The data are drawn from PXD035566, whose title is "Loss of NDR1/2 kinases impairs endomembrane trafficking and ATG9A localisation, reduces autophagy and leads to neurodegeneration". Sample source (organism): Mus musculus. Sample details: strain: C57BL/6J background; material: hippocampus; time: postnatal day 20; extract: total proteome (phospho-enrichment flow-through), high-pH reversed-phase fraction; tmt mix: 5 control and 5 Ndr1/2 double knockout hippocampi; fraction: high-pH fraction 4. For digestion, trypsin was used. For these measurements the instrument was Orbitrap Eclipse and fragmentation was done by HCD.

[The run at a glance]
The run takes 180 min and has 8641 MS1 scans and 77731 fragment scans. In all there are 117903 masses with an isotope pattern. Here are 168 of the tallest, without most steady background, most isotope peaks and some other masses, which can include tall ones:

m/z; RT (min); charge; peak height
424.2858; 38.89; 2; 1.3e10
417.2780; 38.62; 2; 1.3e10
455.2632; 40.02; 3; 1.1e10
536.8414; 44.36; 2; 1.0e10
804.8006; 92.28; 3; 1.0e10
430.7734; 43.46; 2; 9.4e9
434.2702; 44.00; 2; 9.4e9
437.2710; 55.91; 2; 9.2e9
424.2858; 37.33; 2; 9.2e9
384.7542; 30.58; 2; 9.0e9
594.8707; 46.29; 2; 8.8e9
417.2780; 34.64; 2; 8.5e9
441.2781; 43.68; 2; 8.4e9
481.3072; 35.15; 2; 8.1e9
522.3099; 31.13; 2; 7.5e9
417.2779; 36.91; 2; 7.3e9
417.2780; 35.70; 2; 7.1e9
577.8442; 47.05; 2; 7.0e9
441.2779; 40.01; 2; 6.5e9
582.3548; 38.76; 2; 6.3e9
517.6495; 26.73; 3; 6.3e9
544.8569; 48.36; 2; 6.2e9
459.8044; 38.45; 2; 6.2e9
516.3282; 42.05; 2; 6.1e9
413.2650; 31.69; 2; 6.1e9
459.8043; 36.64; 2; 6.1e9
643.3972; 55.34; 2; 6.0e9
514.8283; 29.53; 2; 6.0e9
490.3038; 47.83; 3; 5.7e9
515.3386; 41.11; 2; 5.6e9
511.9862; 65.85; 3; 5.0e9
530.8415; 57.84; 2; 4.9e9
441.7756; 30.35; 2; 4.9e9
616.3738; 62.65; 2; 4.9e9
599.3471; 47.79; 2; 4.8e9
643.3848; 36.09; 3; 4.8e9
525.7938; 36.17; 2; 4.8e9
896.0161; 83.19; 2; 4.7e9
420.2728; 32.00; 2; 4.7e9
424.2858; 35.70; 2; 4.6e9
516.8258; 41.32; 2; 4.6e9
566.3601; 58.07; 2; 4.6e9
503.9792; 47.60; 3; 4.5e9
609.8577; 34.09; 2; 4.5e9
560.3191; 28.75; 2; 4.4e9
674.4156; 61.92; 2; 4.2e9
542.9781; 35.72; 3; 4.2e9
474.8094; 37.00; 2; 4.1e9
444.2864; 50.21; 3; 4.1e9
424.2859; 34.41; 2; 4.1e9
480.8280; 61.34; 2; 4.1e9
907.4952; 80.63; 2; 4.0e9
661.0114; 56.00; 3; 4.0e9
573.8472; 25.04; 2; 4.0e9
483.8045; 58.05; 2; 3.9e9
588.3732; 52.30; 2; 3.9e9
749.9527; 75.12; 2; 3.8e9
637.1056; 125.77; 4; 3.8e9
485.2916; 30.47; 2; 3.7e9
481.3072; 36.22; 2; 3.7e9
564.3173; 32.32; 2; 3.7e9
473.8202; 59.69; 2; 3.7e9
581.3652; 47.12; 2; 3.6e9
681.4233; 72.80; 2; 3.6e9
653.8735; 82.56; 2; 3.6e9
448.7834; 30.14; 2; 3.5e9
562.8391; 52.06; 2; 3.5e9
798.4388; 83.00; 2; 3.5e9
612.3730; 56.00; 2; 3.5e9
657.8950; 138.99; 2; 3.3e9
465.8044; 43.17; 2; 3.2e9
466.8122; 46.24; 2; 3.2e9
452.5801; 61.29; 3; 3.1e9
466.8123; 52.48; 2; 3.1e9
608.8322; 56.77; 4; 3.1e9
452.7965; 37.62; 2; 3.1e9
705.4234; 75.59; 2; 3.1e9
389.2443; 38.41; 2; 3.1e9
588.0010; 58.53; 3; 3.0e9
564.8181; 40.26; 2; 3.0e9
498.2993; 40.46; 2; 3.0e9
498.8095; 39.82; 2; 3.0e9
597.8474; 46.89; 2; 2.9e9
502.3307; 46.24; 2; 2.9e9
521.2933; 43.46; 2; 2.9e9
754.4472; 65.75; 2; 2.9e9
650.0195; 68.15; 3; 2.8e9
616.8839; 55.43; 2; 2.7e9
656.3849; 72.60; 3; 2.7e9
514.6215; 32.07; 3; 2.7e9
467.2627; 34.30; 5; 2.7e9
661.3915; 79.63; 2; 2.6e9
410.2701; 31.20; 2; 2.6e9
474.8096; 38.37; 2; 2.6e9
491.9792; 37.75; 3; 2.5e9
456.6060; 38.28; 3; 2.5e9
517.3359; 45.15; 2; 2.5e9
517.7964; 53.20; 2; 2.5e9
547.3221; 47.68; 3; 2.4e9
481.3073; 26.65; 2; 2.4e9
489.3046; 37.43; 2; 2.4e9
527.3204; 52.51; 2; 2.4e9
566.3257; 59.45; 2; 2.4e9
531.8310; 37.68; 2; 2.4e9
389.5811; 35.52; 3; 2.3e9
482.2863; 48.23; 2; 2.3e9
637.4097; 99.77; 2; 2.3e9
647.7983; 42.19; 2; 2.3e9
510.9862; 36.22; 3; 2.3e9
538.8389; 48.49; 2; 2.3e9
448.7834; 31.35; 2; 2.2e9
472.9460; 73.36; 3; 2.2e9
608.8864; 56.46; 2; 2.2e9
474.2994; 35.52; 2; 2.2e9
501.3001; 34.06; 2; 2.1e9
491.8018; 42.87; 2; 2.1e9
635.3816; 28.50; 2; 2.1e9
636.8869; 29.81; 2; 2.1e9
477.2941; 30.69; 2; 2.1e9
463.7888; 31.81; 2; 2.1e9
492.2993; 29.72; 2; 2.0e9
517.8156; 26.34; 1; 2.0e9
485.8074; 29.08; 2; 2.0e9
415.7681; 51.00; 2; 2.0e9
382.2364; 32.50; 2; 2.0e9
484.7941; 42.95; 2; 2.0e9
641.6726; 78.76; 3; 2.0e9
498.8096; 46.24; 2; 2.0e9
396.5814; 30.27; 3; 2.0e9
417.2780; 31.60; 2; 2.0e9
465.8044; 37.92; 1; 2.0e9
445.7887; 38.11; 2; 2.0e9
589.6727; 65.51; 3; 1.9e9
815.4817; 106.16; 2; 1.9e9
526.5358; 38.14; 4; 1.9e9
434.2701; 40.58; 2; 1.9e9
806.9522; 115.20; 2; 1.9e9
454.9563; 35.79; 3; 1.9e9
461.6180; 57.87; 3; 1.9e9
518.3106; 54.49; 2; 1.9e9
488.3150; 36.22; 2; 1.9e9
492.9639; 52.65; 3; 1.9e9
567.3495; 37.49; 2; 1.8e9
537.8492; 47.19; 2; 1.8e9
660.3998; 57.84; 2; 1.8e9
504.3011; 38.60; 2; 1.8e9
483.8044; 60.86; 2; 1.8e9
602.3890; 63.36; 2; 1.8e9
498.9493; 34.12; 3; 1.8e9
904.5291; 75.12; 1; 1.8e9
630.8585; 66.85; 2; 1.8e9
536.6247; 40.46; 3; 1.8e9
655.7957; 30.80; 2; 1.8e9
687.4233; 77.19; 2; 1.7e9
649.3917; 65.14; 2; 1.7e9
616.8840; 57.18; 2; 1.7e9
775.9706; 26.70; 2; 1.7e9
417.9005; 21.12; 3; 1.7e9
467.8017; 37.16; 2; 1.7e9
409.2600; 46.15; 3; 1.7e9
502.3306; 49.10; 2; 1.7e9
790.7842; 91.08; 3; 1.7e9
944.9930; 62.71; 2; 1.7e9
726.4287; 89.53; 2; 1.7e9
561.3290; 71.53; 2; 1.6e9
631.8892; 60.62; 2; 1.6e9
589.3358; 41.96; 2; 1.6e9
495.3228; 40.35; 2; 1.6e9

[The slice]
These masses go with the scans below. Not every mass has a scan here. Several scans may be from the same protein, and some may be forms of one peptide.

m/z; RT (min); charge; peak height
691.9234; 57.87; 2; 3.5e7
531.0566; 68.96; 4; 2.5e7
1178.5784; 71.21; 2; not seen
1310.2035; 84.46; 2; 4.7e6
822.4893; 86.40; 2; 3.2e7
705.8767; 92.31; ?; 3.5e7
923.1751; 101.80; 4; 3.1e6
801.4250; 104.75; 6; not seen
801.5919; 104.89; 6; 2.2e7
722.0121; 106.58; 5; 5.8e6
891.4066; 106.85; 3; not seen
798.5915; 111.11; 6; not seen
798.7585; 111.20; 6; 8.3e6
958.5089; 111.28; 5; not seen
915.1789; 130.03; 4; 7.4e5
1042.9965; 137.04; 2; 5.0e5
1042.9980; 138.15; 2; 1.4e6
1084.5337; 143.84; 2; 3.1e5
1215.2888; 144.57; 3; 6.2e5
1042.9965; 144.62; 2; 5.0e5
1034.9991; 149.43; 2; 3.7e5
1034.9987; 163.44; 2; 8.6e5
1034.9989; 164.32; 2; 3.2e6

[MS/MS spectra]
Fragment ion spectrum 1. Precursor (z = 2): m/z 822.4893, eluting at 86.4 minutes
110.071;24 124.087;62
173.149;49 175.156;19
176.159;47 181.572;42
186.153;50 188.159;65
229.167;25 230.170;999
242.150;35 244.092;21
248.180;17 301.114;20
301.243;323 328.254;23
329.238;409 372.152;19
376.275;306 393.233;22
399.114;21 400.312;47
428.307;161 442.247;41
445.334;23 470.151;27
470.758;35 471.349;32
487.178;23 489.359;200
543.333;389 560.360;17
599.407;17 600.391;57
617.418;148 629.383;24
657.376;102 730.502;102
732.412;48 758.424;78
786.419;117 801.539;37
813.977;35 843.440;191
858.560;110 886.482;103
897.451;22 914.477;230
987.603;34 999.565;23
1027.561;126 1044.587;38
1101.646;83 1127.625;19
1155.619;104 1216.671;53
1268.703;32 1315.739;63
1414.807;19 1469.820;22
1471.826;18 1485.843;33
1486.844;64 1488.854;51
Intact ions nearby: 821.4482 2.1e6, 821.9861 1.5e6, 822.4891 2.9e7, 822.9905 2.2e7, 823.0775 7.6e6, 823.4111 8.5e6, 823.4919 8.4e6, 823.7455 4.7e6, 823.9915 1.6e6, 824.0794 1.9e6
Interpreted peaks: y1 +K[+229.1629] 376.275, y2 +L 489.359, y3 +Q 617.418, y4 +L 730.502, y5 +A 801.539, y6 +G 858.560, y7 +E 987.603, y8 +N 1101.646, y9 +D 1216.671, y10 +V 1315.739, b1 +[+229.1629]-V 329.238, b2 +V 428.307, b3 +D 543.333, b4 +N 657.376, b5 +E 786.419, b6 +G 843.440, b7 +A 914.477, b8 +L 1027.561, b9 +Q 1155.619, b10 +L 1268.703, y2-H2O 471.349, y3-H2O 599.407, y3-NH3 600.391, b7-NH3 897.451, a1 301.243, a2 400.312, a4 629.383, a5 758.424, a7 886.482, a8 999.565, a9 1127.625, precursor-NH3++ 813.977, internal LQ 242.150, internal NE 244.092, internal NEG 301.114, internal NEGA 372.152, cleaved tag 230.170
Best candidate: [+229.1629]-VVDNEGALQLK[+229.1629]
Chance of being right: 99%
Competing matches: -

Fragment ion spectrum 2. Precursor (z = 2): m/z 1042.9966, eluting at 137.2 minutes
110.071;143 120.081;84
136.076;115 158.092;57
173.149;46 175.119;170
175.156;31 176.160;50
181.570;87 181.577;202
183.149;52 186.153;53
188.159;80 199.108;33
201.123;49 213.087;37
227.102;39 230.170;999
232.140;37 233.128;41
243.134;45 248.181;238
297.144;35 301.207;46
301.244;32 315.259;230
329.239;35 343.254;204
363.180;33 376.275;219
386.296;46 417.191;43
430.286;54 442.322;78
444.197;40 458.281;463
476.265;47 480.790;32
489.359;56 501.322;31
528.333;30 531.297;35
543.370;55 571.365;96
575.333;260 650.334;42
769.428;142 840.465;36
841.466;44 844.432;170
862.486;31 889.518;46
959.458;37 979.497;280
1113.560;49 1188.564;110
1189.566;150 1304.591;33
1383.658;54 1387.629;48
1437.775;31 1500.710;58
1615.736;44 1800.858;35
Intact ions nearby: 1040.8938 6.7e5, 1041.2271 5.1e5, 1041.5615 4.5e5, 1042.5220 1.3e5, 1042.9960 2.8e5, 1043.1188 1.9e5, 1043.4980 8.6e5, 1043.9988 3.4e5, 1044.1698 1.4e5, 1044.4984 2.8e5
Interpreted peaks: y1 +R 175.119, y2 +G 232.140, y3 +M 363.180, y4 +L 476.265, y5 +V 575.333, b1 +[+229.1629]-L 343.254, b2 +D 458.281, b3 +L 571.365, y1-NH3 158.092, y8-CH4SO 844.432, y9-CH4SO 959.458, y12-CH4SO 1188.564, b5-CH4SO 769.428, b6-CH4SO 840.465, b9-CH4SO 1113.560, a1 315.259, a2 430.286, a3 543.370, cleaved tag 230.170, y12-CH4SO iso1 1189.566
Best candidate: [+229.1629]-LDLM[+15.9949]DAGTDAM[+15.9949]DVLMGR
Chance of being right: 99%
Competing matches: -

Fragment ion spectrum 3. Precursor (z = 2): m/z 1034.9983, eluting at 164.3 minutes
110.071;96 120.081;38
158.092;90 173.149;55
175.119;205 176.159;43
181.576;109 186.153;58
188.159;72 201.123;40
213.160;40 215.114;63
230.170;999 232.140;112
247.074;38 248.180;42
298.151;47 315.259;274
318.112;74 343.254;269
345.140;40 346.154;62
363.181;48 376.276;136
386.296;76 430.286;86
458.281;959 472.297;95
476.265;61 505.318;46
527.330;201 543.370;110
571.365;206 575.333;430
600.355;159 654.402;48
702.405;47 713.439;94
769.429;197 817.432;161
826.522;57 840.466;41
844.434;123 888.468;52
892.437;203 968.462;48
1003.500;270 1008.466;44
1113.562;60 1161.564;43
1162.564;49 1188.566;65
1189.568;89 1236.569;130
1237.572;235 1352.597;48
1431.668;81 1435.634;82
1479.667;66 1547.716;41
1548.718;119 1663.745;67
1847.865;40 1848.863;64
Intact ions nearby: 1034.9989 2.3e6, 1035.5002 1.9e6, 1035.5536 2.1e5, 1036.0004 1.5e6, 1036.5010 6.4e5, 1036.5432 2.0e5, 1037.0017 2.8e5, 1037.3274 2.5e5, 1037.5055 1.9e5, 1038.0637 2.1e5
Against scan 2, this peptide measures about 16.00 Da lighter. Recurring here: that scan's b1, b2, b3, y1, y2, y3, y4 and y5.
Interpreted peaks: y1 +R 175.119, y2 +G 232.140, y3 +M 363.181, y4 +L 476.265, y5 +V 575.333, b1 +[+229.1629]-L 343.254, b2 +D 458.281, b3 +L 571.365, b4 +M 702.405, b5 +D 817.432, b6 +A 888.468, b9 +GTD 1161.564, y1-NH3 158.092, y2-NH3 215.114, y3-NH3 346.154, y8-CH4SO 844.434, y12-CH4SO 1188.566, y15-CH4SO 1547.716, a1 315.259, a2 430.286, a3 543.370, internal VL 213.160, internal MD 247.074, internal MDA 318.112, internal DAGT 345.140, cleaved tag 230.170, b9 iso1 1162.564, y12-CH4SO iso1 1189.568
Best candidate: [+229.1629]-LDLMDAGTDAM[+15.9949]DVLMGR
Chance of being right: 98%
Competing matches: -

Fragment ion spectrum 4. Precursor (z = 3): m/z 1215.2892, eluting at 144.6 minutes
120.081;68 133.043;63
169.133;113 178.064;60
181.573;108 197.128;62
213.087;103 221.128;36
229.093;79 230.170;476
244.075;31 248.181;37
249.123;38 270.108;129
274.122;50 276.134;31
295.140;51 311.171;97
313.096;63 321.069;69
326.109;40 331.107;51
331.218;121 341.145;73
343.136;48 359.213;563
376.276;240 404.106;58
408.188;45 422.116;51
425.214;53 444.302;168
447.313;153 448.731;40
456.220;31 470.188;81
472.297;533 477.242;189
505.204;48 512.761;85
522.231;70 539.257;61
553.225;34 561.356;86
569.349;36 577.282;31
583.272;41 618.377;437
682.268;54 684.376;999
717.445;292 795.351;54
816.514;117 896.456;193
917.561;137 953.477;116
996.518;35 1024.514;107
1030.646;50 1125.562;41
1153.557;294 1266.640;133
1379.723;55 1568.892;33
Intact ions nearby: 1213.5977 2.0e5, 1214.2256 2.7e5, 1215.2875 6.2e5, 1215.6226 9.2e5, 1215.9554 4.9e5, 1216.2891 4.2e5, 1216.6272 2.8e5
Interpreted peaks: y1 +K[+229.1629] 376.276, y2 +A 447.313, y3 +N 561.356, y4 +G 618.377, y5 +V 717.445, y6 +V 816.514, y7 +T 917.561, y8 +L 1030.646, y13 1568.892, b1 +[+229.1629]-E 359.213, b2 +I 472.297, b3 +P 569.349, b4 +D 684.376, b6 +PD 896.456, b7 +G 953.477, b8 +A 1024.514, b9 +E 1153.557, b10 +L 1266.640, b11 +L 1379.723, a1 331.218, a2 444.302, a8 996.518, a9 1125.562, internal PV-CO 169.133, internal PV 197.128, internal PD 213.087, internal TF-CO 221.128, internal NN 229.093, internal TF 249.123, internal PDG 270.108, internal LC[+57.0215] 274.122, internal FQ 276.134, internal PVN 311.171, internal C[+57.0215]C[+57.0215] 321.069, internal PDGA 341.145, internal NNN 343.136, internal C[+57.0215]C[+57.0215]T-H2O 404.106, internal C[+57.0215]C[+57.0215]T 422.116, internal PVNN 425.214, internal NNNL 456.220, internal PDGAE 470.188, internal PVNNN 539.257, internal PDPDGA 553.225, internal PDGAEL 583.272, imm F 120.081, imm C(cam) 133.043, cleaved tag 230.170
Best candidate: [+229.1629]-EIPDPDGAELLC[+57.0215]C[+57.0215]TFQPVNNNLTVVGNAK[+229.1629]
Chance of being right: 99%
Competing matches: -

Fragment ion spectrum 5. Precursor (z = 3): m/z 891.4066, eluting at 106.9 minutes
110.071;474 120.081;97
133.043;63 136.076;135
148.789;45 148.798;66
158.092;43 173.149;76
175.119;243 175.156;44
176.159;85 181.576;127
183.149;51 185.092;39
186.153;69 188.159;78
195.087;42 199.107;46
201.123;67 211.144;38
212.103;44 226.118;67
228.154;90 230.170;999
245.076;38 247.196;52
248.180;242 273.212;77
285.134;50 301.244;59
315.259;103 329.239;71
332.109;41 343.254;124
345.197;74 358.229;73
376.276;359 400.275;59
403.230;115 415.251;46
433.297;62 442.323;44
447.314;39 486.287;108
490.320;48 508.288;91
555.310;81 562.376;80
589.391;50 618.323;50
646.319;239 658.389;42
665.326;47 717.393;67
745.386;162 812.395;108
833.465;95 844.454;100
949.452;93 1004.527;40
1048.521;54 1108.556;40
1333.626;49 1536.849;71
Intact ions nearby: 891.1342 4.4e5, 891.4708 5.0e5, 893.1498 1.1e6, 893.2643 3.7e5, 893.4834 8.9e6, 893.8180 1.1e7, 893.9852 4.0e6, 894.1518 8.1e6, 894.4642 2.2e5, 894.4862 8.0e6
Interpreted peaks: y1 +R 175.119, y3 +VE 403.230, y5 +FD 665.326, y6 +F 812.395, y7 +H 949.452, y8 +V 1048.521, b1 +[+229.1629]-Q 358.229, b2 +G 415.251, b3 +A 486.287, b4 +C[+57.0215] 646.319, b5 +V 745.386, b6 +V 844.454, b11 1333.626, y1-NH3 158.092, a4 618.323, a5 717.393, internal SED 332.109, imm H 110.071, imm F 120.081, imm C(cam) 133.043, cleaved tag 230.170
Best candidate: [+229.1629]-QGAC[+57.0215]VVTGSEDMC[+57.0215]VHFFDVER
Chance of being right: 99%
Competing matches: -

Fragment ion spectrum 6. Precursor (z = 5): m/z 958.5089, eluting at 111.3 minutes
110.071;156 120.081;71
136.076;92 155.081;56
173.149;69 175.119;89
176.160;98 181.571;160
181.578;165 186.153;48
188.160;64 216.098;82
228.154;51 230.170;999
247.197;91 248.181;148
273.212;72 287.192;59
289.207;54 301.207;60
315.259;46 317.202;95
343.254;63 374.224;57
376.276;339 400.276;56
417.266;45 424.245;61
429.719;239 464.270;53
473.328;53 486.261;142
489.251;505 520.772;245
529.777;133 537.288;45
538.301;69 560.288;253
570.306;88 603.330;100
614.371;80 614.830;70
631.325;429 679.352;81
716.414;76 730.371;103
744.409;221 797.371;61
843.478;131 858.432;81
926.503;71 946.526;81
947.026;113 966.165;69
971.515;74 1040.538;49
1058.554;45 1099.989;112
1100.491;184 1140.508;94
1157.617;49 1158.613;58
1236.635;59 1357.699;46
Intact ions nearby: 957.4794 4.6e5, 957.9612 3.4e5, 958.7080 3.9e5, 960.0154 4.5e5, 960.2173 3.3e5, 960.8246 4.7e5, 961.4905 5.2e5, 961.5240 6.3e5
Interpreted peaks: y1 +K[+229.1629] 376.276, y5++ 424.245, y7++ +ID 538.301, y15++ 946.526, b1 +[+229.1629]-G 287.192, b2 +S 374.224, b3 +Y 537.288, b5 +ME 797.371, b8 +VED 1140.508, b17++ 1099.989, imm H 110.071, imm Y 136.076, cleaved tag 230.170, y15++ iso1 947.026, b17++ iso1 1100.491
Best candidate: [+229.1629]-GSYMEVEDNRSQVETEDLILK[+229.1629]PGVVHVIDIDRGEEK[+229.1629] picked at isotope +2
Chance of being right: 85%
Competing matches: -

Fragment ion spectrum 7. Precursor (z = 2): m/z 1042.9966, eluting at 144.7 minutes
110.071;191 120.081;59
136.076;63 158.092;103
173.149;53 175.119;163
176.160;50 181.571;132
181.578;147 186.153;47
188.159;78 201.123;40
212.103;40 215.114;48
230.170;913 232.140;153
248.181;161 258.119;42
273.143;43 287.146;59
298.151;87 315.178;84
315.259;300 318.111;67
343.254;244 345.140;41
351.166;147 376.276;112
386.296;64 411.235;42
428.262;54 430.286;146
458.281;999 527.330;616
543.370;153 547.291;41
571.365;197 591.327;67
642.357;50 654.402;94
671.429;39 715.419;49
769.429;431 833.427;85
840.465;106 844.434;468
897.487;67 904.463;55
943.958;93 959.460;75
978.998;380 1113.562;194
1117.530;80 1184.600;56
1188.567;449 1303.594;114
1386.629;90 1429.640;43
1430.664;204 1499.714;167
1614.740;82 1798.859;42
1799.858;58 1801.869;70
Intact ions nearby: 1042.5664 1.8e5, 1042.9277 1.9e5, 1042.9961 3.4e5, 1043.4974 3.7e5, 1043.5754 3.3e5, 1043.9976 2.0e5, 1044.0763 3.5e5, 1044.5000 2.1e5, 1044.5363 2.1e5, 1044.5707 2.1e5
Same precursor as scan 2, but 8 min later. A modification may sit on another residue here, which would move the fragments between the two sites. Shared peaks include scan 2's b1, b2, b3, y1 and y2.
Interpreted peaks: y1 +R 175.119, y2 +G 232.140, y5 +VLM[+15.9949] 591.327, b1 +[+229.1629]-L 343.254, b2 +D 458.281, b3 +L 571.365, b5 +M[+15.9949]D 833.427, b6 +A 904.463, y1-NH3 158.092, y2-NH3 215.114, y3-CH4SO 315.178, y4-CH4SO 428.262, y5-CH4SO 527.330, y6-CH4SO 642.357, y8-CH4SO 844.434, y9-CH4SO 959.460, y11-CH4SO 1117.530, y12-CH4SO 1188.567, y13-CH4SO 1303.594, b4-CH4SO 654.402, b5-CH4SO 769.429, b6-CH4SO 840.465, b7-CH4SO 897.487, b9-CH4SO 1113.562, b10-CH4SO 1184.600, b12-CH4SO 1430.664, a1 315.259, a2 430.286, a3 543.370, internal DAM 318.111, internal DAGT 345.140, cleaved tag 230.170
Best candidate: [+229.1629]-LDLM[+15.9949]DAGTDAMDVLM[+15.9949]GR
Chance of being right: 90%
Competing matches: [+229.1629]-LDLM[+15.9949]DAGTDAM[+15.9949]DVLMGR - 10%
Positional isomers that this scan does not fully resolve.

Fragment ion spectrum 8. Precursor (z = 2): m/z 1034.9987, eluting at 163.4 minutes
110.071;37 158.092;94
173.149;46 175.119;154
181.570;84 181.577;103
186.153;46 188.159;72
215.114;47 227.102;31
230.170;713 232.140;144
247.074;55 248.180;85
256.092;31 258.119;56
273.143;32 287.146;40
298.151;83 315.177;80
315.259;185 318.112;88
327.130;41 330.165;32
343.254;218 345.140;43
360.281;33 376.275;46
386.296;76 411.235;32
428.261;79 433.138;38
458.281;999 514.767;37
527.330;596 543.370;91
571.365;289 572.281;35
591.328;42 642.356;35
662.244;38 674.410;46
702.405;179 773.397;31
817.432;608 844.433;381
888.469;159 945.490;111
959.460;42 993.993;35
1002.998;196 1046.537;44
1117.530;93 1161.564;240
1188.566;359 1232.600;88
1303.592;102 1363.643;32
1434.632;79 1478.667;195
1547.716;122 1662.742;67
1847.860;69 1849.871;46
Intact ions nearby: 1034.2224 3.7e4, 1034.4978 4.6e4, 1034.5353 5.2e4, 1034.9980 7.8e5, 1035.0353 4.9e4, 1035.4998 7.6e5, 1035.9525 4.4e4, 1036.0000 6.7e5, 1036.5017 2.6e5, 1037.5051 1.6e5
Same precursor as scan 3. A modification may sit on another residue here, which would move the fragments between the two sites. The peaks in common include that scan's b2, b3, b4, b5, b6, b9, y1 and y2.
Interpreted peaks: y1 +R 175.119, y2 +G 232.140, y5 +VLM[+15.9949] 591.328, b1 +[+229.1629]-L 343.254, b2 +D 458.281, b3 +L 571.365, b4 +M 702.405, b5 +D 817.432, b6 +A 888.469, b7 +G 945.490, b8 +T 1046.537, b9 +D 1161.564, b10 +A 1232.600, b11 +M 1363.643, b12 +D 1478.667, y1-NH3 158.092, y2-NH3 215.114, y3-CH4SO 315.177, y4-CH4SO 428.261, y5-CH4SO 527.330, y6-CH4SO 642.356, y7-CH4SO 773.397, y8-CH4SO 844.433, y9-CH4SO 959.460, y11-CH4SO 1117.530, y12-CH4SO 1188.566, y13-CH4SO 1303.592, y14-CH4SO 1434.632, y15-CH4SO 1547.716, y16-CH4SO 1662.742, a1 315.259, a3 543.370, a4 674.410, precursor-CH4SO++ 1002.998, internal MD 247.074, internal MDA 318.112, internal DAGT 345.140, internal DAMD 433.138, cleaved tag 230.170
Best candidate: [+229.1629]-LDLMDAGTDAMDVLM[+15.9949]GR
Chance of being right: 99%
Competing matches: -

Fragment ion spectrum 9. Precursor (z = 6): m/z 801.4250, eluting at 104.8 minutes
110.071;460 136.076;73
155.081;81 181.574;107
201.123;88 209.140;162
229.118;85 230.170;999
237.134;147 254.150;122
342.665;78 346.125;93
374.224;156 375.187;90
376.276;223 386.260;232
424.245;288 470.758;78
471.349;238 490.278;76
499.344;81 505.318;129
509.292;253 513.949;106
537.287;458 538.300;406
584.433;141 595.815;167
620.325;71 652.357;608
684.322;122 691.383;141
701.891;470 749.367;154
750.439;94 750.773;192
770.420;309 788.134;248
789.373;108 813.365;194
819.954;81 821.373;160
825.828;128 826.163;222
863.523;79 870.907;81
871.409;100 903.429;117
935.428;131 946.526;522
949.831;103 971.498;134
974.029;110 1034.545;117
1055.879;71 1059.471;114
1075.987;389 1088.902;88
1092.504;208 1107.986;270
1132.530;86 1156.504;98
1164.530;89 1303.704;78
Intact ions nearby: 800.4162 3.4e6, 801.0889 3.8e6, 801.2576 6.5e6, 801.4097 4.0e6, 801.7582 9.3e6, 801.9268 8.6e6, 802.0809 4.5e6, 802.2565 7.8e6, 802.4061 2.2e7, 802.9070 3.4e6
Interpreted peaks: y1 +K[+229.1629] 376.276, y2 +E 505.318, y4 +GE 691.383, y5++ +R 424.245, y7++ +ID 538.300, y8++ +D 595.815, y9 +I 1303.704, y9++ 652.357, y10++ +V 701.891, y11++ +H 770.420, y11+++ 513.949, y12++ +V 819.954, y15++ +PGV 946.526, y16+++ +K[+229.1629] 750.439, y17+++ +L 788.134, y18+++ +I 825.828, y19+++ +L 863.523, b2 +[+229.1629]-GS 374.224, b3 +Y 537.287, b4 +M[+15.9949] 684.322, b5 +E 813.365, b8 +VED 1156.504, b12++ 821.373, b13++ +V 870.907, b14++ +E 935.428, b17++ +TED 1107.986, b18++ +L 1164.530, b4-CH4SO 620.325, b5-CH4SO 749.367, b8-CH4SO 1092.504, a3 509.292, internal PG 155.081, internal EV-CO 201.123, internal VH-CO 209.140, internal EV 229.118, internal VH 237.134, internal PGV 254.150, internal TED 346.125, internal LK[+229.1629] 471.349, internal PGVVH 490.278, internal ILK[+229.1629] 584.433, imm H 110.071, imm Y 136.076, cleaved tag 230.170, y16+++ iso1 750.773, y18+++ iso1 826.163, b13++ iso1 871.409
Best candidate: [+229.1629]-GSYM[+15.9949]EVEDNRSQVETEDLILK[+229.1629]PGVVHVIDIDRGEEK[+229.1629] picked at isotope +1
Chance of being right: 99%
Competing matches: -

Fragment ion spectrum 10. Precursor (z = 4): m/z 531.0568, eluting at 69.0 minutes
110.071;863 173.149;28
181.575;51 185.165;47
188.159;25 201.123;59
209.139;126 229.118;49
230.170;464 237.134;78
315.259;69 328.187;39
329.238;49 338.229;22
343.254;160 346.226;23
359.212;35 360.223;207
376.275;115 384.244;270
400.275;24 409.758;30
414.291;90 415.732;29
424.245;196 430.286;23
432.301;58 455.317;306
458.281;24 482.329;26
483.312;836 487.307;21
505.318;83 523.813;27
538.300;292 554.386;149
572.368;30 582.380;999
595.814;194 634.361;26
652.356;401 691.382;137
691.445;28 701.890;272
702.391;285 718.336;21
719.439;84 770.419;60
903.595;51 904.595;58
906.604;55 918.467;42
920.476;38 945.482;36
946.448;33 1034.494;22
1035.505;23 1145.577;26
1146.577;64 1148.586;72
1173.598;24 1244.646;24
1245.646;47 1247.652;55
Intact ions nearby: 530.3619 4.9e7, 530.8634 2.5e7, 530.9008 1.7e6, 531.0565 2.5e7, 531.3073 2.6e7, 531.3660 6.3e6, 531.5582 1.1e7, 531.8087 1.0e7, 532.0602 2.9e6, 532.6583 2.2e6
Interpreted peaks: y1 +K[+229.1629] 376.275, y2 +E 505.318, y3 +E 634.361, y4 +G 691.382, y5++ +R 424.245, y7++ +ID 538.300, y8++ +D 595.814, y9++ +I 652.356, y10++ +V 701.890, y11++ +H 770.419, b2 +[+229.1629]-PG 384.244, b3 +V 483.312, b4 +V 582.380, b5 +H 719.439, b5++ 360.223, b6++ +V 409.758, b8++ +ID 523.813, y2-H2O 487.307, y5-NH3++ 415.732, y6-NH3 945.482, y8-NH3 1173.598, a3 455.317, a4 554.386, a5 691.445, internal ID-CO 201.123, internal VH-CO 209.139, internal ID 229.118, internal VH 237.134, internal VID 328.187, imm H 110.071, cleaved tag 230.170, y10++ iso1 702.391
Best candidate: [+229.1629]-PGVVHVIDIDRGEEK[+229.1629]
Chance of being right: 99%
Competing matches: -

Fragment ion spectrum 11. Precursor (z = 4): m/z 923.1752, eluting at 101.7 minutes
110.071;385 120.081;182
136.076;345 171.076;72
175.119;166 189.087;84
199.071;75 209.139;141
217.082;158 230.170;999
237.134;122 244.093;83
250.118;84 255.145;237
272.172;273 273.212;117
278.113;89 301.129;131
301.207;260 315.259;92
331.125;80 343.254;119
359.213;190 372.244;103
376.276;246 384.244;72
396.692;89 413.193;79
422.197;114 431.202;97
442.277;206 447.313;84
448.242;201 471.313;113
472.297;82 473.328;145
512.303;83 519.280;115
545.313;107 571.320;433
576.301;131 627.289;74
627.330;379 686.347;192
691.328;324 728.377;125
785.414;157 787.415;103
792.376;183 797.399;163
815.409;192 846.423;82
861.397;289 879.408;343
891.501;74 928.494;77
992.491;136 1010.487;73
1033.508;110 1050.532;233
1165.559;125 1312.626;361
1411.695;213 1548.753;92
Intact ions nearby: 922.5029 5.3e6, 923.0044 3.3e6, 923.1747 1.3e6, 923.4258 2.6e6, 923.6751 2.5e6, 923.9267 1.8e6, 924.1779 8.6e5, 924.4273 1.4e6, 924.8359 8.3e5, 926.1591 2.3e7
Interpreted peaks: y1 +R 175.119, y2 +P 272.172, y4 +AV 442.277, y5 +E 571.320, y6 +D 686.347, y7 +V 785.414, y9 +QH 1050.532, y10 +D 1165.559, y11 +F 1312.626, y12 +V 1411.695, y13 +H 1548.753, b1 +[+229.1629]-A 301.207, b2 +M[+15.9949] 448.242, b3 +A 519.280, b4 +G 576.301, b5 +D 691.328, b6 +T 792.376, b7 +S 879.408, b8 +L 992.491, y2-NH3 255.145, y9-NH3 1033.508, b2-CH4SO 384.244, b4-CH4SO 512.303, b5-CH4SO 627.330, b6-CH4SO 728.377, b7-CH4SO 815.409, b7-H2O 861.397, b8-CH4SO 928.494, a1 273.212, internal TS-H2O 171.076, internal TS 189.087, internal DT-H2O 199.071, internal HV-CO 209.139, internal DT 217.082, internal HV 237.134, internal EN 244.093, internal NY-CO 250.118, internal NY 278.113, internal YH 301.129, internal SEN 331.125, imm H 110.071, imm F 120.081, imm Y 136.076, cleaved tag 230.170
Best candidate: [+229.1629]-AM[+15.9949]AGDTSLSENYAFAGM[+15.9949]YHVFDQHVDEAVPR
Chance of being right: 99%
Competing matches: -

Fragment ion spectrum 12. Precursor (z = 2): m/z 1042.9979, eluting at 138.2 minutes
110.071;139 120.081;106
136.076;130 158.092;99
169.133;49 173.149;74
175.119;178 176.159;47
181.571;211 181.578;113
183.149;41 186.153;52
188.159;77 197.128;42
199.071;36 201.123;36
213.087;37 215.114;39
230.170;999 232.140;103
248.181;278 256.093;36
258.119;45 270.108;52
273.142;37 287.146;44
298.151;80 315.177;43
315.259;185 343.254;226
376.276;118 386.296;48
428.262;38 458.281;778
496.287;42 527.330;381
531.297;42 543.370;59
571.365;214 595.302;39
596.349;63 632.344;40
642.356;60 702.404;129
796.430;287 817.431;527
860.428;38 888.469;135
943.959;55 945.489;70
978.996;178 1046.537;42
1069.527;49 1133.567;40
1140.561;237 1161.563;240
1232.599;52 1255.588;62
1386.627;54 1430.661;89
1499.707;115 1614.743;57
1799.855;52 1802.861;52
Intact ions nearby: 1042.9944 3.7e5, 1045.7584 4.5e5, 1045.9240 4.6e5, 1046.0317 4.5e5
The same precursor as scan 2. A modification may sit on another residue here, which would move the fragments between the two sites. The peaks in common include scan 2's b1, b2, b3, y1 and y2.
Interpreted peaks: y1 +R 175.119, y2 +G 232.140, b1 +[+229.1629]-L 343.254, b2 +D 458.281, b3 +L 571.365, b4 +M 702.404, b5 +D 817.431, b6 +A 888.469, b7 +G 945.489, b8 +T 1046.537, b9 +D 1161.563, b10 +A 1232.599, y1-NH3 158.092, y2-NH3 215.114, y3-CH4SO 315.177, y4-CH4SO 428.262, y5-CH4SO 527.330, y6-CH4SO 642.356, y8-CH4SO 860.428, b12-CH4SO 1430.661, a1 315.259, a3 543.370, a9 1133.567, cleaved tag 230.170
Best candidate: [+229.1629]-LDLMDAGTDAM[+15.9949]DVLM[+15.9949]GR
Chance of being right: 99%
Competing matches: -

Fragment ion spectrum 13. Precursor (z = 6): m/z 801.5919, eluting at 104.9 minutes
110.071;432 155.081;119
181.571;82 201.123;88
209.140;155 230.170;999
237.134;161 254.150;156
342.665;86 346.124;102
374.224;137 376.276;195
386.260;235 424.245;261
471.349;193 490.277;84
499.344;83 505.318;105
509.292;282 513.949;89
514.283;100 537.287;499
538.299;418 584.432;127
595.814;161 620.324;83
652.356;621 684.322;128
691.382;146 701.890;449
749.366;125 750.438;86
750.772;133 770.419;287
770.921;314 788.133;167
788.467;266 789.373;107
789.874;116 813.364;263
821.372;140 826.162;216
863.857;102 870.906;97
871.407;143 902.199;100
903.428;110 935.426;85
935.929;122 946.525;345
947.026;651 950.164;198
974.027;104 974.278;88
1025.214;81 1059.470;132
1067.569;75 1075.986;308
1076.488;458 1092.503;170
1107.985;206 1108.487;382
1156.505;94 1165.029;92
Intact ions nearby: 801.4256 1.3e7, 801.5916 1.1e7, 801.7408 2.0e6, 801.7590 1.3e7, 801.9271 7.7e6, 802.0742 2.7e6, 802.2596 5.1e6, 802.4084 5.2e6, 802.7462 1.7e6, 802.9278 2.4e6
Interpreted peaks: y1 +K[+229.1629] 376.276, y2 +E 505.318, y4 +GE 691.382, y5++ +R 424.245, y7++ +ID 538.299, y8++ +D 595.814, y9++ +I 652.356, y10++ +V 701.890, y11++ +H 770.419, y11+++ 513.949, y15++ 946.525, y16+++ +K[+229.1629] 750.438, y17+++ +L 788.133, b2 +[+229.1629]-GS 374.224, b3 +Y 537.287, b4 +M[+15.9949] 684.322, b5 +E 813.364, b8 +VED 1156.505, b12++ 821.372, b13++ +V 870.906, b14++ +E 935.426, b17++ +TED 1107.985, b4-CH4SO 620.324, b5-CH4SO 749.366, b8-CH4SO 1092.503, a3 509.292, internal PG 155.081, internal VH-CO 209.140, internal VH 237.134, internal PGV 254.150, internal TED 346.124, internal LK[+229.1629] 471.349, internal PGVVH 490.277, internal ILK[+229.1629] 584.432, imm H 110.071, cleaved tag 230.170, y11+++ iso1 514.283, y16+++ iso1 750.772, y11++ iso1 770.921, y17+++ iso1 788.467, b13++ iso1 871.407, b14++ iso1 935.929, y15++ iso1 947.026, b17++ iso1 1108.487
Best candidate: [+229.1629]-GSYM[+15.9949]EVEDNRSQVETEDLILK[+229.1629]PGVVHVIDIDRGEEK[+229.1629] picked at isotope +2
Chance of being right: 99%
Competing matches: -

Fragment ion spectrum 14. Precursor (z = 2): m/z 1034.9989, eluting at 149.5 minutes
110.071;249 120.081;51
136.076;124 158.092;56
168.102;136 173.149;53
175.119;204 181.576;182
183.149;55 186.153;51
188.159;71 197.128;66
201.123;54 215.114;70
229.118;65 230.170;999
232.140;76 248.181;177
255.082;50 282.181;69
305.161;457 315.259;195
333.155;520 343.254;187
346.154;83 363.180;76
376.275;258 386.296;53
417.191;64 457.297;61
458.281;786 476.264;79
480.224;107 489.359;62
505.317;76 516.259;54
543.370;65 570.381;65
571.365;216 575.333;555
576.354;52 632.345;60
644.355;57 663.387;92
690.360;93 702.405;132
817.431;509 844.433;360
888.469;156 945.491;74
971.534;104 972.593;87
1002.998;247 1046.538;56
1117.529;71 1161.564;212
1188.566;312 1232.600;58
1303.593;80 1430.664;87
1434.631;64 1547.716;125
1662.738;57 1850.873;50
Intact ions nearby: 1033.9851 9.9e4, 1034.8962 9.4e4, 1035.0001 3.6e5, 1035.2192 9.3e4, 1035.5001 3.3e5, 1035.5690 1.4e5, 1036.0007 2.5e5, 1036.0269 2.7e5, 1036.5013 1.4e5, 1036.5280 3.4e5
Same precursor as scan 8, but 14 min earlier. A modification may sit on another residue here, which would move the fragments between the two sites. Recurring here: that scan's b5, b6, b7, b8, b9, b10, y1 and y2.
Interpreted peaks: y1 +R 175.119, y2 +G 232.140, y3 +M 363.180, y4 +L 476.264, y5 +V 575.333, y6 +D 690.360, b1 +[+229.1629]-L 343.254, b2 +D 458.281, b3 +L 571.365, b4 +M 702.405, b5 +D 817.431, b6 +A 888.469, b7 +G 945.491, b8 +T 1046.538, b9 +D 1161.564, b10 +A 1232.600, y1-NH3 158.092, y2-NH3 215.114, y3-NH3 346.154, y8-CH4SO 844.433, y11-CH4SO 1117.529, y12-CH4SO 1188.566, y13-CH4SO 1303.593, y14-CH4SO 1434.631, y15-CH4SO 1547.716, y16-CH4SO 1662.738, b12-CH4SO 1430.664, a1 315.259, a3 543.370, precursor-CH4SO++ 1002.998, cleaved tag 230.170
Best candidate: [+229.1629]-LDLMDAGTDAM[+15.9949]DVLMGR
Chance of being right: 99%
Competing matches: -

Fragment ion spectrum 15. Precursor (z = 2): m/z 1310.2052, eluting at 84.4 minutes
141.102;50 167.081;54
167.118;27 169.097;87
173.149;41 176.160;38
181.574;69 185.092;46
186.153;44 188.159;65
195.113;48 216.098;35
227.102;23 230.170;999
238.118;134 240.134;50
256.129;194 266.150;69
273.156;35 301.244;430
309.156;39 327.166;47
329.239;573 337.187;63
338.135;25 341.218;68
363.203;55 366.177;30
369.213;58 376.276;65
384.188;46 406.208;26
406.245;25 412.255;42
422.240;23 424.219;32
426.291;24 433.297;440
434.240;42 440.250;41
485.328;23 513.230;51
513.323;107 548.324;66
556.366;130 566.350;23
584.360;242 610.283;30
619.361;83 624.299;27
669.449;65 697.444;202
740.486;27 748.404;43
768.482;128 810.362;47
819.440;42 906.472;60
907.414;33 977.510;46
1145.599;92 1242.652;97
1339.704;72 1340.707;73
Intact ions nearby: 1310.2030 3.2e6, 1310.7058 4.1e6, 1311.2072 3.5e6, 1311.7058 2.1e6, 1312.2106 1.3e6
Interpreted peaks: y1 +K[+229.1629] 376.276, y2 +G 433.297, y3 +D 548.324, y4 +A 619.361, y5 +E 748.404, y6 +A 819.440, y7 +S 906.472, y8 +A 977.510, y10 +PA 1145.599, y11 +P 1242.652, y12 +P 1339.704, b1 +[+229.1629]-V 329.239, b2 +P 426.291, b3 +S 513.323, b4 +A 584.360, b5 +L 697.444, b6 +A 768.482, b4-H2O 566.350, a1 301.244, a3 485.328, a4 556.366, a5 669.449, a6 740.486, internal AP-CO 141.102, internal PS-H2O 167.081, internal PP-CO 167.118, internal AP 169.097, internal PS 185.092, internal PP 195.113, internal SQ 216.098, internal EP 227.102, internal PSA-H2O 238.118, internal APA 240.134, internal PSA 256.129, internal PPA 266.150, internal APAS 327.166, internal PPAA 337.187, internal PPPA 363.203, internal PSAL 369.213, internal PASQ 384.188, internal PPAAS 424.219, internal PPPAA 434.240, internal PSALA 440.250, internal PASQE 513.230, internal PASQEP 610.283, cleaved tag 230.170, y12 iso1 1340.707
Best candidate: [+229.1629]-VPSALAPASQEPPPAASAEADGK[+229.1629]
Chance of being right: 99%
Competing matches: -

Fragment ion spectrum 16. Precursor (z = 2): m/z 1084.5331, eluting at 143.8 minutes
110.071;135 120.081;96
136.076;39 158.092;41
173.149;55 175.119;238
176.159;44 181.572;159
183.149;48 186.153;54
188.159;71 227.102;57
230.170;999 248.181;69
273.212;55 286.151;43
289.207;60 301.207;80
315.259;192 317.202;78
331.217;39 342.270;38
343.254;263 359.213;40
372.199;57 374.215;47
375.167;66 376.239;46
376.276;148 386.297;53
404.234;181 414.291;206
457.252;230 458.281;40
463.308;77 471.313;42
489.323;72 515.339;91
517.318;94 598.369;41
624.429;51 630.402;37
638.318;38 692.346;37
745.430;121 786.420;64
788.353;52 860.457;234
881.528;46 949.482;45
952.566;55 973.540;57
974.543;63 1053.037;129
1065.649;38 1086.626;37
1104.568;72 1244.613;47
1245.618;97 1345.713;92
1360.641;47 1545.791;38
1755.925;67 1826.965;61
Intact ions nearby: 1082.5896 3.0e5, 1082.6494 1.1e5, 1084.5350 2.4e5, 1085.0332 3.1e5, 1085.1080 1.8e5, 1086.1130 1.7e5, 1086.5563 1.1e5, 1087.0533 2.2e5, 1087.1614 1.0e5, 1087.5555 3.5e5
Interpreted peaks: y1 +R 175.119, y3 +AQ 374.215, b1 +[+229.1629]-S 317.202, b2 +S 404.234, b3 +L 517.318, b4 +L 630.402, b5 +D 745.430, b6 +D 860.457, b7 +L 973.540, b8 +L 1086.626, y1-NH3 158.092, y2-NH3 286.151, y4-CH4SO 457.252, y7-CH4SO 788.353, y11-CH4SO 1244.613, a1 289.207, a2 376.239, a3 489.323, cleaved tag 230.170, b7 iso1 974.543
Best candidate: [+229.1629]-SSLLDDLLTESEDM[+15.9949]AQR
Chance of being right: 99%
Competing matches: -

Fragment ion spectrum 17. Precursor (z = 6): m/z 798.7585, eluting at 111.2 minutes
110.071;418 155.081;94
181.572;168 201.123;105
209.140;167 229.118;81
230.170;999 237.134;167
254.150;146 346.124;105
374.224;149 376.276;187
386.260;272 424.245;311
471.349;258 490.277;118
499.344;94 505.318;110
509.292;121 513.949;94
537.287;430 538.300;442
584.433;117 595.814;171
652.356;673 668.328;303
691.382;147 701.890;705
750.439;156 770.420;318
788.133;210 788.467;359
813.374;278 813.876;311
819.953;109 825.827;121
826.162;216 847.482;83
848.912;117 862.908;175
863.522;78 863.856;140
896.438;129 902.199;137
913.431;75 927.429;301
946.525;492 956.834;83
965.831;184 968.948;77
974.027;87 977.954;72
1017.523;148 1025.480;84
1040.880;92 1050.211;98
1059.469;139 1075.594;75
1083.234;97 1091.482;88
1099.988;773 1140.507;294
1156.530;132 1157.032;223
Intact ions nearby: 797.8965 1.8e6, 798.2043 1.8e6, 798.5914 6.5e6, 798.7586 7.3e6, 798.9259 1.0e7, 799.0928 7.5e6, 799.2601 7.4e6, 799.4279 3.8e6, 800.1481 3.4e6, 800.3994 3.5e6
Interpreted peaks: y1 +K[+229.1629] 376.276, y2 +E 505.318, y4 +GE 691.382, y5 +R 847.482, y5++ 424.245, y7 +ID 1075.594, y7++ 538.300, y8++ +D 595.814, y9++ +I 652.356, y10++ +V 701.890, y11++ +H 770.420, y11+++ 513.949, y12++ +V 819.953, y15++ +PGV 946.525, y16+++ +K[+229.1629] 750.439, y17+++ +L 788.133, y18+++ +I 825.827, y19+++ +L 863.522, b2 +[+229.1629]-GS 374.224, b3 +Y 537.287, b4 +M 668.328, b6 +EV 896.438, b7 +E 1025.480, b8 +D 1140.507, b12++ 813.374, b13++ +V 862.908, b14++ +E 927.429, b15++ +T 977.954, b17++ +ED 1099.988, b18++ +L 1156.530, b21+++ +ILK[+229.1629] 965.831, b24+++ +PGV 1050.211, b25+++ +V 1083.234, b15-H2O++ 968.948, b17-NH3++ 1091.482, a3 509.292, internal PG 155.081, internal EV-CO 201.123, internal VH-CO 209.140, internal EV 229.118, internal VH 237.134, internal PGV 254.150, internal TED 346.124, internal LK[+229.1629] 471.349, internal PGVVH 490.277, internal ILK[+229.1629] 584.433, imm H 110.071, cleaved tag 230.170, y17+++ iso1 788.467, b12++ iso1 813.876, y18+++ iso1 826.162, y19+++ iso1 863.856, b18++ iso1 1157.032
Best candidate: [+229.1629]-GSYMEVEDNRSQVETEDLILK[+229.1629]PGVVHVIDIDRGEEK[+229.1629] picked at isotope +1
Chance of being right: 99%
Competing matches: -

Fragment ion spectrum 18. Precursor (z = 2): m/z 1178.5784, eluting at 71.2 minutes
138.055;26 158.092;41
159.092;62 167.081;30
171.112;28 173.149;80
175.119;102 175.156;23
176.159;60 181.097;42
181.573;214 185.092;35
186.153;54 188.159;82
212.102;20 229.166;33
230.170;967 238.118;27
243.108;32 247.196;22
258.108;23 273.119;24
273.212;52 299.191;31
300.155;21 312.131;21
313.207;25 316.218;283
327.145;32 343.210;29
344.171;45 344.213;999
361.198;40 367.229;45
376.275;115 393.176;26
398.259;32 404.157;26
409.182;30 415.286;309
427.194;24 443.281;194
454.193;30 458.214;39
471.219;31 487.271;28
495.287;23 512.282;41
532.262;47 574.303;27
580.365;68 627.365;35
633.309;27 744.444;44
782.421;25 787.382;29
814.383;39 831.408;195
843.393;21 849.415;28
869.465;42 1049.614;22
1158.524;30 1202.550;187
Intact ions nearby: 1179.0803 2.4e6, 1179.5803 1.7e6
Interpreted peaks: y1 +R 175.119, y2 +W 361.198, y4 +GN 532.262, y5 +T 633.309, y7 +PT 831.408, y11 1202.550, b1 +[+229.1629]-N 344.213, b2 +V 443.281, b4 +PS 627.365, b8 869.465, y1-NH3 158.092, y2-NH3 344.171, y3-NH3 458.214, y7-NH3 814.383, a1 316.218, a2 415.286, internal PS-H2O 167.081, internal GI 171.112, internal PS 185.092, internal GGQ 243.108, internal QE 258.108, internal TGN 273.119, internal PTT 300.155, internal PSAGGG 427.194, internal PTTGN 471.219, imm W 159.092, cleaved tag 230.170
Best candidate: [+229.1629]-NVPSAGGGIGDGGQEPTTGNWR
Chance of being right: 90%
Competing matches: -

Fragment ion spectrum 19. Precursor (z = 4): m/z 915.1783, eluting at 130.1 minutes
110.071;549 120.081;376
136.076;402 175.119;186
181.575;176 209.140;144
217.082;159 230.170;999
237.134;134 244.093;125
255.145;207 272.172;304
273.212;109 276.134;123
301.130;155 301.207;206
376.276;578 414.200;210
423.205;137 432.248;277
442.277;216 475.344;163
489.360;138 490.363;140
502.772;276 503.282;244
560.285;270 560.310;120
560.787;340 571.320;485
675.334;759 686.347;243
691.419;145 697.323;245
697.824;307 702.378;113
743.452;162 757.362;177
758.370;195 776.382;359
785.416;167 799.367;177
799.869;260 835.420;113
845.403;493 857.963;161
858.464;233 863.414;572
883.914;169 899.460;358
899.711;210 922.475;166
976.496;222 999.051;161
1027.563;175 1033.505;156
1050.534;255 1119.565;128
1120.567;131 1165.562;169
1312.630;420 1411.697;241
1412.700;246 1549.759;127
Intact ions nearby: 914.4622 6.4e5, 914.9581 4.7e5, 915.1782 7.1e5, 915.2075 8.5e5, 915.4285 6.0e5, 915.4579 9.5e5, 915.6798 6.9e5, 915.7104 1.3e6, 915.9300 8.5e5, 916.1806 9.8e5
Against scan 11, the neutral mass is about 31.99 Da lighter. Shared peaks include that scan's y4, y5, y6, y7, y9, y10, y11 and y12.
Interpreted peaks: y1 +R 175.119, y2 +P 272.172, y4 +AV 442.277, y5 +E 571.320, y6 +D 686.347, y7 +V 785.416, y8 +H 922.475, y9 +Q 1050.534, y10 +D 1165.562, y11 +F 1312.630, y12 +V 1411.697, b1 +[+229.1629]-A 301.207, b2 +M 432.248, b3 +A 503.282, b4 +G 560.310, b5 +D 675.334, b6 +T 776.382, b7 +S 863.414, b8 +L 976.496, y2-NH3 255.145, y9-NH3 1033.505, b6-H2O 758.370, b7-H2O 845.403, a1 273.212, a7 835.420, internal HV-CO 209.140, internal DT 217.082, internal HV 237.134, internal EN 244.093, internal FAG 276.134, internal YH 301.130, imm H 110.071, imm F 120.081, imm Y 136.076, cleaved tag 230.170, y12 iso1 1412.700
Best candidate: [+229.1629]-AMAGDTSLSENYAFAGMYHVFDQHVDEAVPR
Chance of being right: 99%
Competing matches: -

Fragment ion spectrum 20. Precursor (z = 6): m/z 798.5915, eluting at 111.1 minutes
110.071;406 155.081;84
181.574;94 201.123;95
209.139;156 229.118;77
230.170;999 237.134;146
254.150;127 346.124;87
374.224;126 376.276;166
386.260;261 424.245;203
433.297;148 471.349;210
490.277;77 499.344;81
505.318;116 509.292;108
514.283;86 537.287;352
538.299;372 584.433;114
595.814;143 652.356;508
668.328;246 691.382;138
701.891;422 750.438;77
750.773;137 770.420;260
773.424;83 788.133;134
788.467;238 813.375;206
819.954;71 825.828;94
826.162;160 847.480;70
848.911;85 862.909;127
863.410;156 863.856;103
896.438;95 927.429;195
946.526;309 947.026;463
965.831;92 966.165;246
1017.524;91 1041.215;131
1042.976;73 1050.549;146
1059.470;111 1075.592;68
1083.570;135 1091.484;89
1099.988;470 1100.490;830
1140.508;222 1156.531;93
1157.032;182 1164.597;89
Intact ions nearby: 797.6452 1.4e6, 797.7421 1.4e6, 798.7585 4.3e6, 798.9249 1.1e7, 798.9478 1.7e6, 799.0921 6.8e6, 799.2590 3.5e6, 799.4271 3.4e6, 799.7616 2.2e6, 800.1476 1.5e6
Against scan 10, the neutral mass is about 2665.31 Da heavier. Shared peaks include that scan's y2, y4, y5++, y7++, y8++, y9++, y10++ and y11++.
Interpreted peaks: y1 +K[+229.1629] 376.276, y2 +E 505.318, y4 +GE 691.382, y5 +R 847.480, y5++ 424.245, y7 +ID 1075.592, y7++ 538.299, y8++ +D 595.814, y9++ +I 652.356, y10++ +V 701.891, y11++ +H 770.420, y12++ +V 819.954, y15++ +PGV 946.526, y16+++ +K[+229.1629] 750.438, y17+++ +L 788.133, y18+++ +I 825.828, b2 +[+229.1629]-GS 374.224, b3 +Y 537.287, b4 +M 668.328, b6 +EV 896.438, b8 +ED 1140.508, b12++ 813.375, b13++ +V 862.909, b14++ +E 927.429, b17++ +TED 1099.988, b18++ +L 1156.531, b21+++ +ILK[+229.1629] 965.831, b17-NH3++ 1091.484, a3 509.292, internal PG 155.081, internal EV-CO 201.123, internal VH-CO 209.139, internal EV 229.118, internal VH 237.134, internal PGV 254.150, internal TED 346.124, internal LK[+229.1629] 471.349, internal PGVVH 490.277, internal ILK[+229.1629] 584.433, imm H 110.071, cleaved tag 230.170, y16+++ iso1 750.773, y17+++ iso1 788.467, y18+++ iso1 826.162, b13++ iso1 863.410, y15++ iso1 947.026, b21+++ iso1 966.165, b17++ iso1 1100.490, b18++ iso1 1157.032
Best candidate: [+229.1629]-GSYMEVEDNRSQVETEDLILK[+229.1629]PGVVHVIDIDRGEEK[+229.1629]
Chance of being right: 99%
Competing matches: -

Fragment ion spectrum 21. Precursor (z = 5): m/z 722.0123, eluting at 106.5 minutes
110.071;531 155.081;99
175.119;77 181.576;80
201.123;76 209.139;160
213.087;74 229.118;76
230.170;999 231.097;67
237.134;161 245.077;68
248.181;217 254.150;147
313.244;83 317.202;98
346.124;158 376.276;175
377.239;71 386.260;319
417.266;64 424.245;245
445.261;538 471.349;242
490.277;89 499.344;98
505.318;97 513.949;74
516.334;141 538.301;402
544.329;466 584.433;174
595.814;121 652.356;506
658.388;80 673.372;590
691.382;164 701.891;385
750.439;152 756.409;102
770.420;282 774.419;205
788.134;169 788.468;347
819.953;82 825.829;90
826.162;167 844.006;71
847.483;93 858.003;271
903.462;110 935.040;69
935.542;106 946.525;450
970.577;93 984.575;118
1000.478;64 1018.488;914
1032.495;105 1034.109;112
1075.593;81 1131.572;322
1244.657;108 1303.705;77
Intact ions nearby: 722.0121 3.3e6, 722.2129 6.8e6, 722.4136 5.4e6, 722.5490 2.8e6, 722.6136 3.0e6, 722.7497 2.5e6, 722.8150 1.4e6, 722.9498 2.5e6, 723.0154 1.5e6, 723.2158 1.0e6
Relative to scan 20, the neutral mass is about 1180.48 Da lighter. Recurring here: that scan's y9++, y10++, y11++, y12++, y15++, y16+++, y17+++ and y18+++.
Interpreted peaks: y1 +K[+229.1629] 376.276, y2 +E 505.318, y4 +GE 691.382, y5 +R 847.483, y5++ 424.245, y7 +ID 1075.593, y7++ 538.301, y8++ +D 595.814, y9 +I 1303.705, y9++ 652.356, y10++ +V 701.891, y11++ +H 770.420, y11+++ 513.949, y12++ +V 819.953, y15++ +PGV 946.525, y16+++ +K[+229.1629] 750.439, y17+++ +L 788.134, y18+++ +I 825.829, b1 +[+229.1629]-S 317.202, b2 +Q 445.261, b3 +V 544.329, b4 +E 673.372, b5 +T 774.419, b6 +E 903.462, b7 +D 1018.488, b8 +L 1131.572, b9 +I 1244.657, b11++ +LK[+229.1629] 858.003, b13++ +PG 935.040, b14++ +V 984.575, b15++ +V 1034.109, b5-H2O 756.409, b7-H2O 1000.478, a2 417.266, a3 516.334, internal PG 155.081, internal VE-CO 201.123, internal VH-CO 209.139, internal ET-H2O 213.087, internal VE 229.118, internal ET 231.097, internal VH 237.134, internal ED 245.077, internal PGV 254.150, internal TED 346.124, internal LK[+229.1629] 471.349, internal PGVVH 490.277, internal ILK[+229.1629] 584.433, imm H 110.071, cleaved tag 230.170, y17+++ iso1 788.468, y18+++ iso1 826.162, b13++ iso1 935.542
Best candidate: [+229.1629]-SQVETEDLILK[+229.1629]PGVVHVIDIDRGEEK[+229.1629]
Chance of being right: 99%
Competing matches: -

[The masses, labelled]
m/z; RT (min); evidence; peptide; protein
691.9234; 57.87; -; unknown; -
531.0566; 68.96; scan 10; [+229.1629]-PGVVHVIDIDRGEEK[+229.1629]; Aqp4
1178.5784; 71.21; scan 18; [+229.1629]-NVPSAGGGIGDGGQEPTTGNWR; Dnm1l
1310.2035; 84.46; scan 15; [+229.1629]-VPSALAPASQEPPPAASAEADGK[+229.1629]; Dnm1l
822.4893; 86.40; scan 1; [+229.1629]-VVDNEGALQLK[+229.1629]; Wdr13
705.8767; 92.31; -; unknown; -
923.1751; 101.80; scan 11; [+229.1629]-AM[+15.9949]AGDTSLSENYAFAGM[+15.9949]YHVFDQHVDEAVPR; Wdr13
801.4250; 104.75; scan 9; [+229.1629]-GSYM[+15.9949]EVEDNRSQVETEDLILK[+229.1629]PGVVHVIDIDRGEEK[+229.1629] picked at isotope +1; Aqp4
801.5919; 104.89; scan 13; [+229.1629]-GSYM[+15.9949]EVEDNRSQVETEDLILK[+229.1629]PGVVHVIDIDRGEEK[+229.1629] picked at isotope +2; Aqp4
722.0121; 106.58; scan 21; [+229.1629]-SQVETEDLILK[+229.1629]PGVVHVIDIDRGEEK[+229.1629]; Aqp4
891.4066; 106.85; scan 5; [+229.1629]-QGAC[+57.0215]VVTGSEDMC[+57.0215]VHFFDVER; Wdr13
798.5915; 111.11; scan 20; [+229.1629]-GSYMEVEDNRSQVETEDLILK[+229.1629]PGVVHVIDIDRGEEK[+229.1629]; Aqp4
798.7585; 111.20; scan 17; [+229.1629]-GSYMEVEDNRSQVETEDLILK[+229.1629]PGVVHVIDIDRGEEK[+229.1629] picked at isotope +1; Aqp4
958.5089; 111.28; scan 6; [+229.1629]-GSYMEVEDNRSQVETEDLILK[+229.1629]PGVVHVIDIDRGEEK[+229.1629] picked at isotope +2; Aqp4
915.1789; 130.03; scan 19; [+229.1629]-AMAGDTSLSENYAFAGMYHVFDQHVDEAVPR; Wdr13
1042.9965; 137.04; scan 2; [+229.1629]-LDLM[+15.9949]DAGTDAM[+15.9949]DVLMGR; Dnm1l
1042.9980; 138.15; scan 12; [+229.1629]-LDLMDAGTDAM[+15.9949]DVLM[+15.9949]GR; Dnm1l
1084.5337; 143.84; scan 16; [+229.1629]-SSLLDDLLTESEDM[+15.9949]AQR; Dnm1l
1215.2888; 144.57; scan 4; [+229.1629]-EIPDPDGAELLC[+57.0215]C[+57.0215]TFQPVNNNLTVVGNAK[+229.1629]; Wdr13
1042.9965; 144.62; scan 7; [+229.1629]-LDLM[+15.9949]DAGTDAMDVLM[+15.9949]GR (site uncertain); Dnm1l
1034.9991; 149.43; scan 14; [+229.1629]-LDLMDAGTDAM[+15.9949]DVLMGR; Dnm1l
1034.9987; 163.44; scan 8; [+229.1629]-LDLMDAGTDAMDVLM[+15.9949]GR; Dnm1l
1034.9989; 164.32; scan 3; [+229.1629]-LDLMDAGTDAM[+15.9949]DVLMGR; Dnm1l

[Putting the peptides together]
- Scans 1, 4, 5, 11 and 19: 4 peptides of WD repeat-containing protein 13 (Wdr13, Q91V09). These scans cover residues 147-177, 254-282, 386-396 and 420-440 of its 485 residues.
- Scans 2, 3, 7, 8, 12, 14, 15, 16 and 18: 4 peptides of Dynamin-1-like protein (Dnm1l, Q8K1M6). These scans cover residues 217-233, 536-558, 569-590 and 693-709 of its 736 residues.
- Scans 6, 9, 10, 13, 17, 20 and 21: 3 peptides of Aquaporin-4 (Aqp4, P55088). These scans cover residues 275-310 of its 323 residues.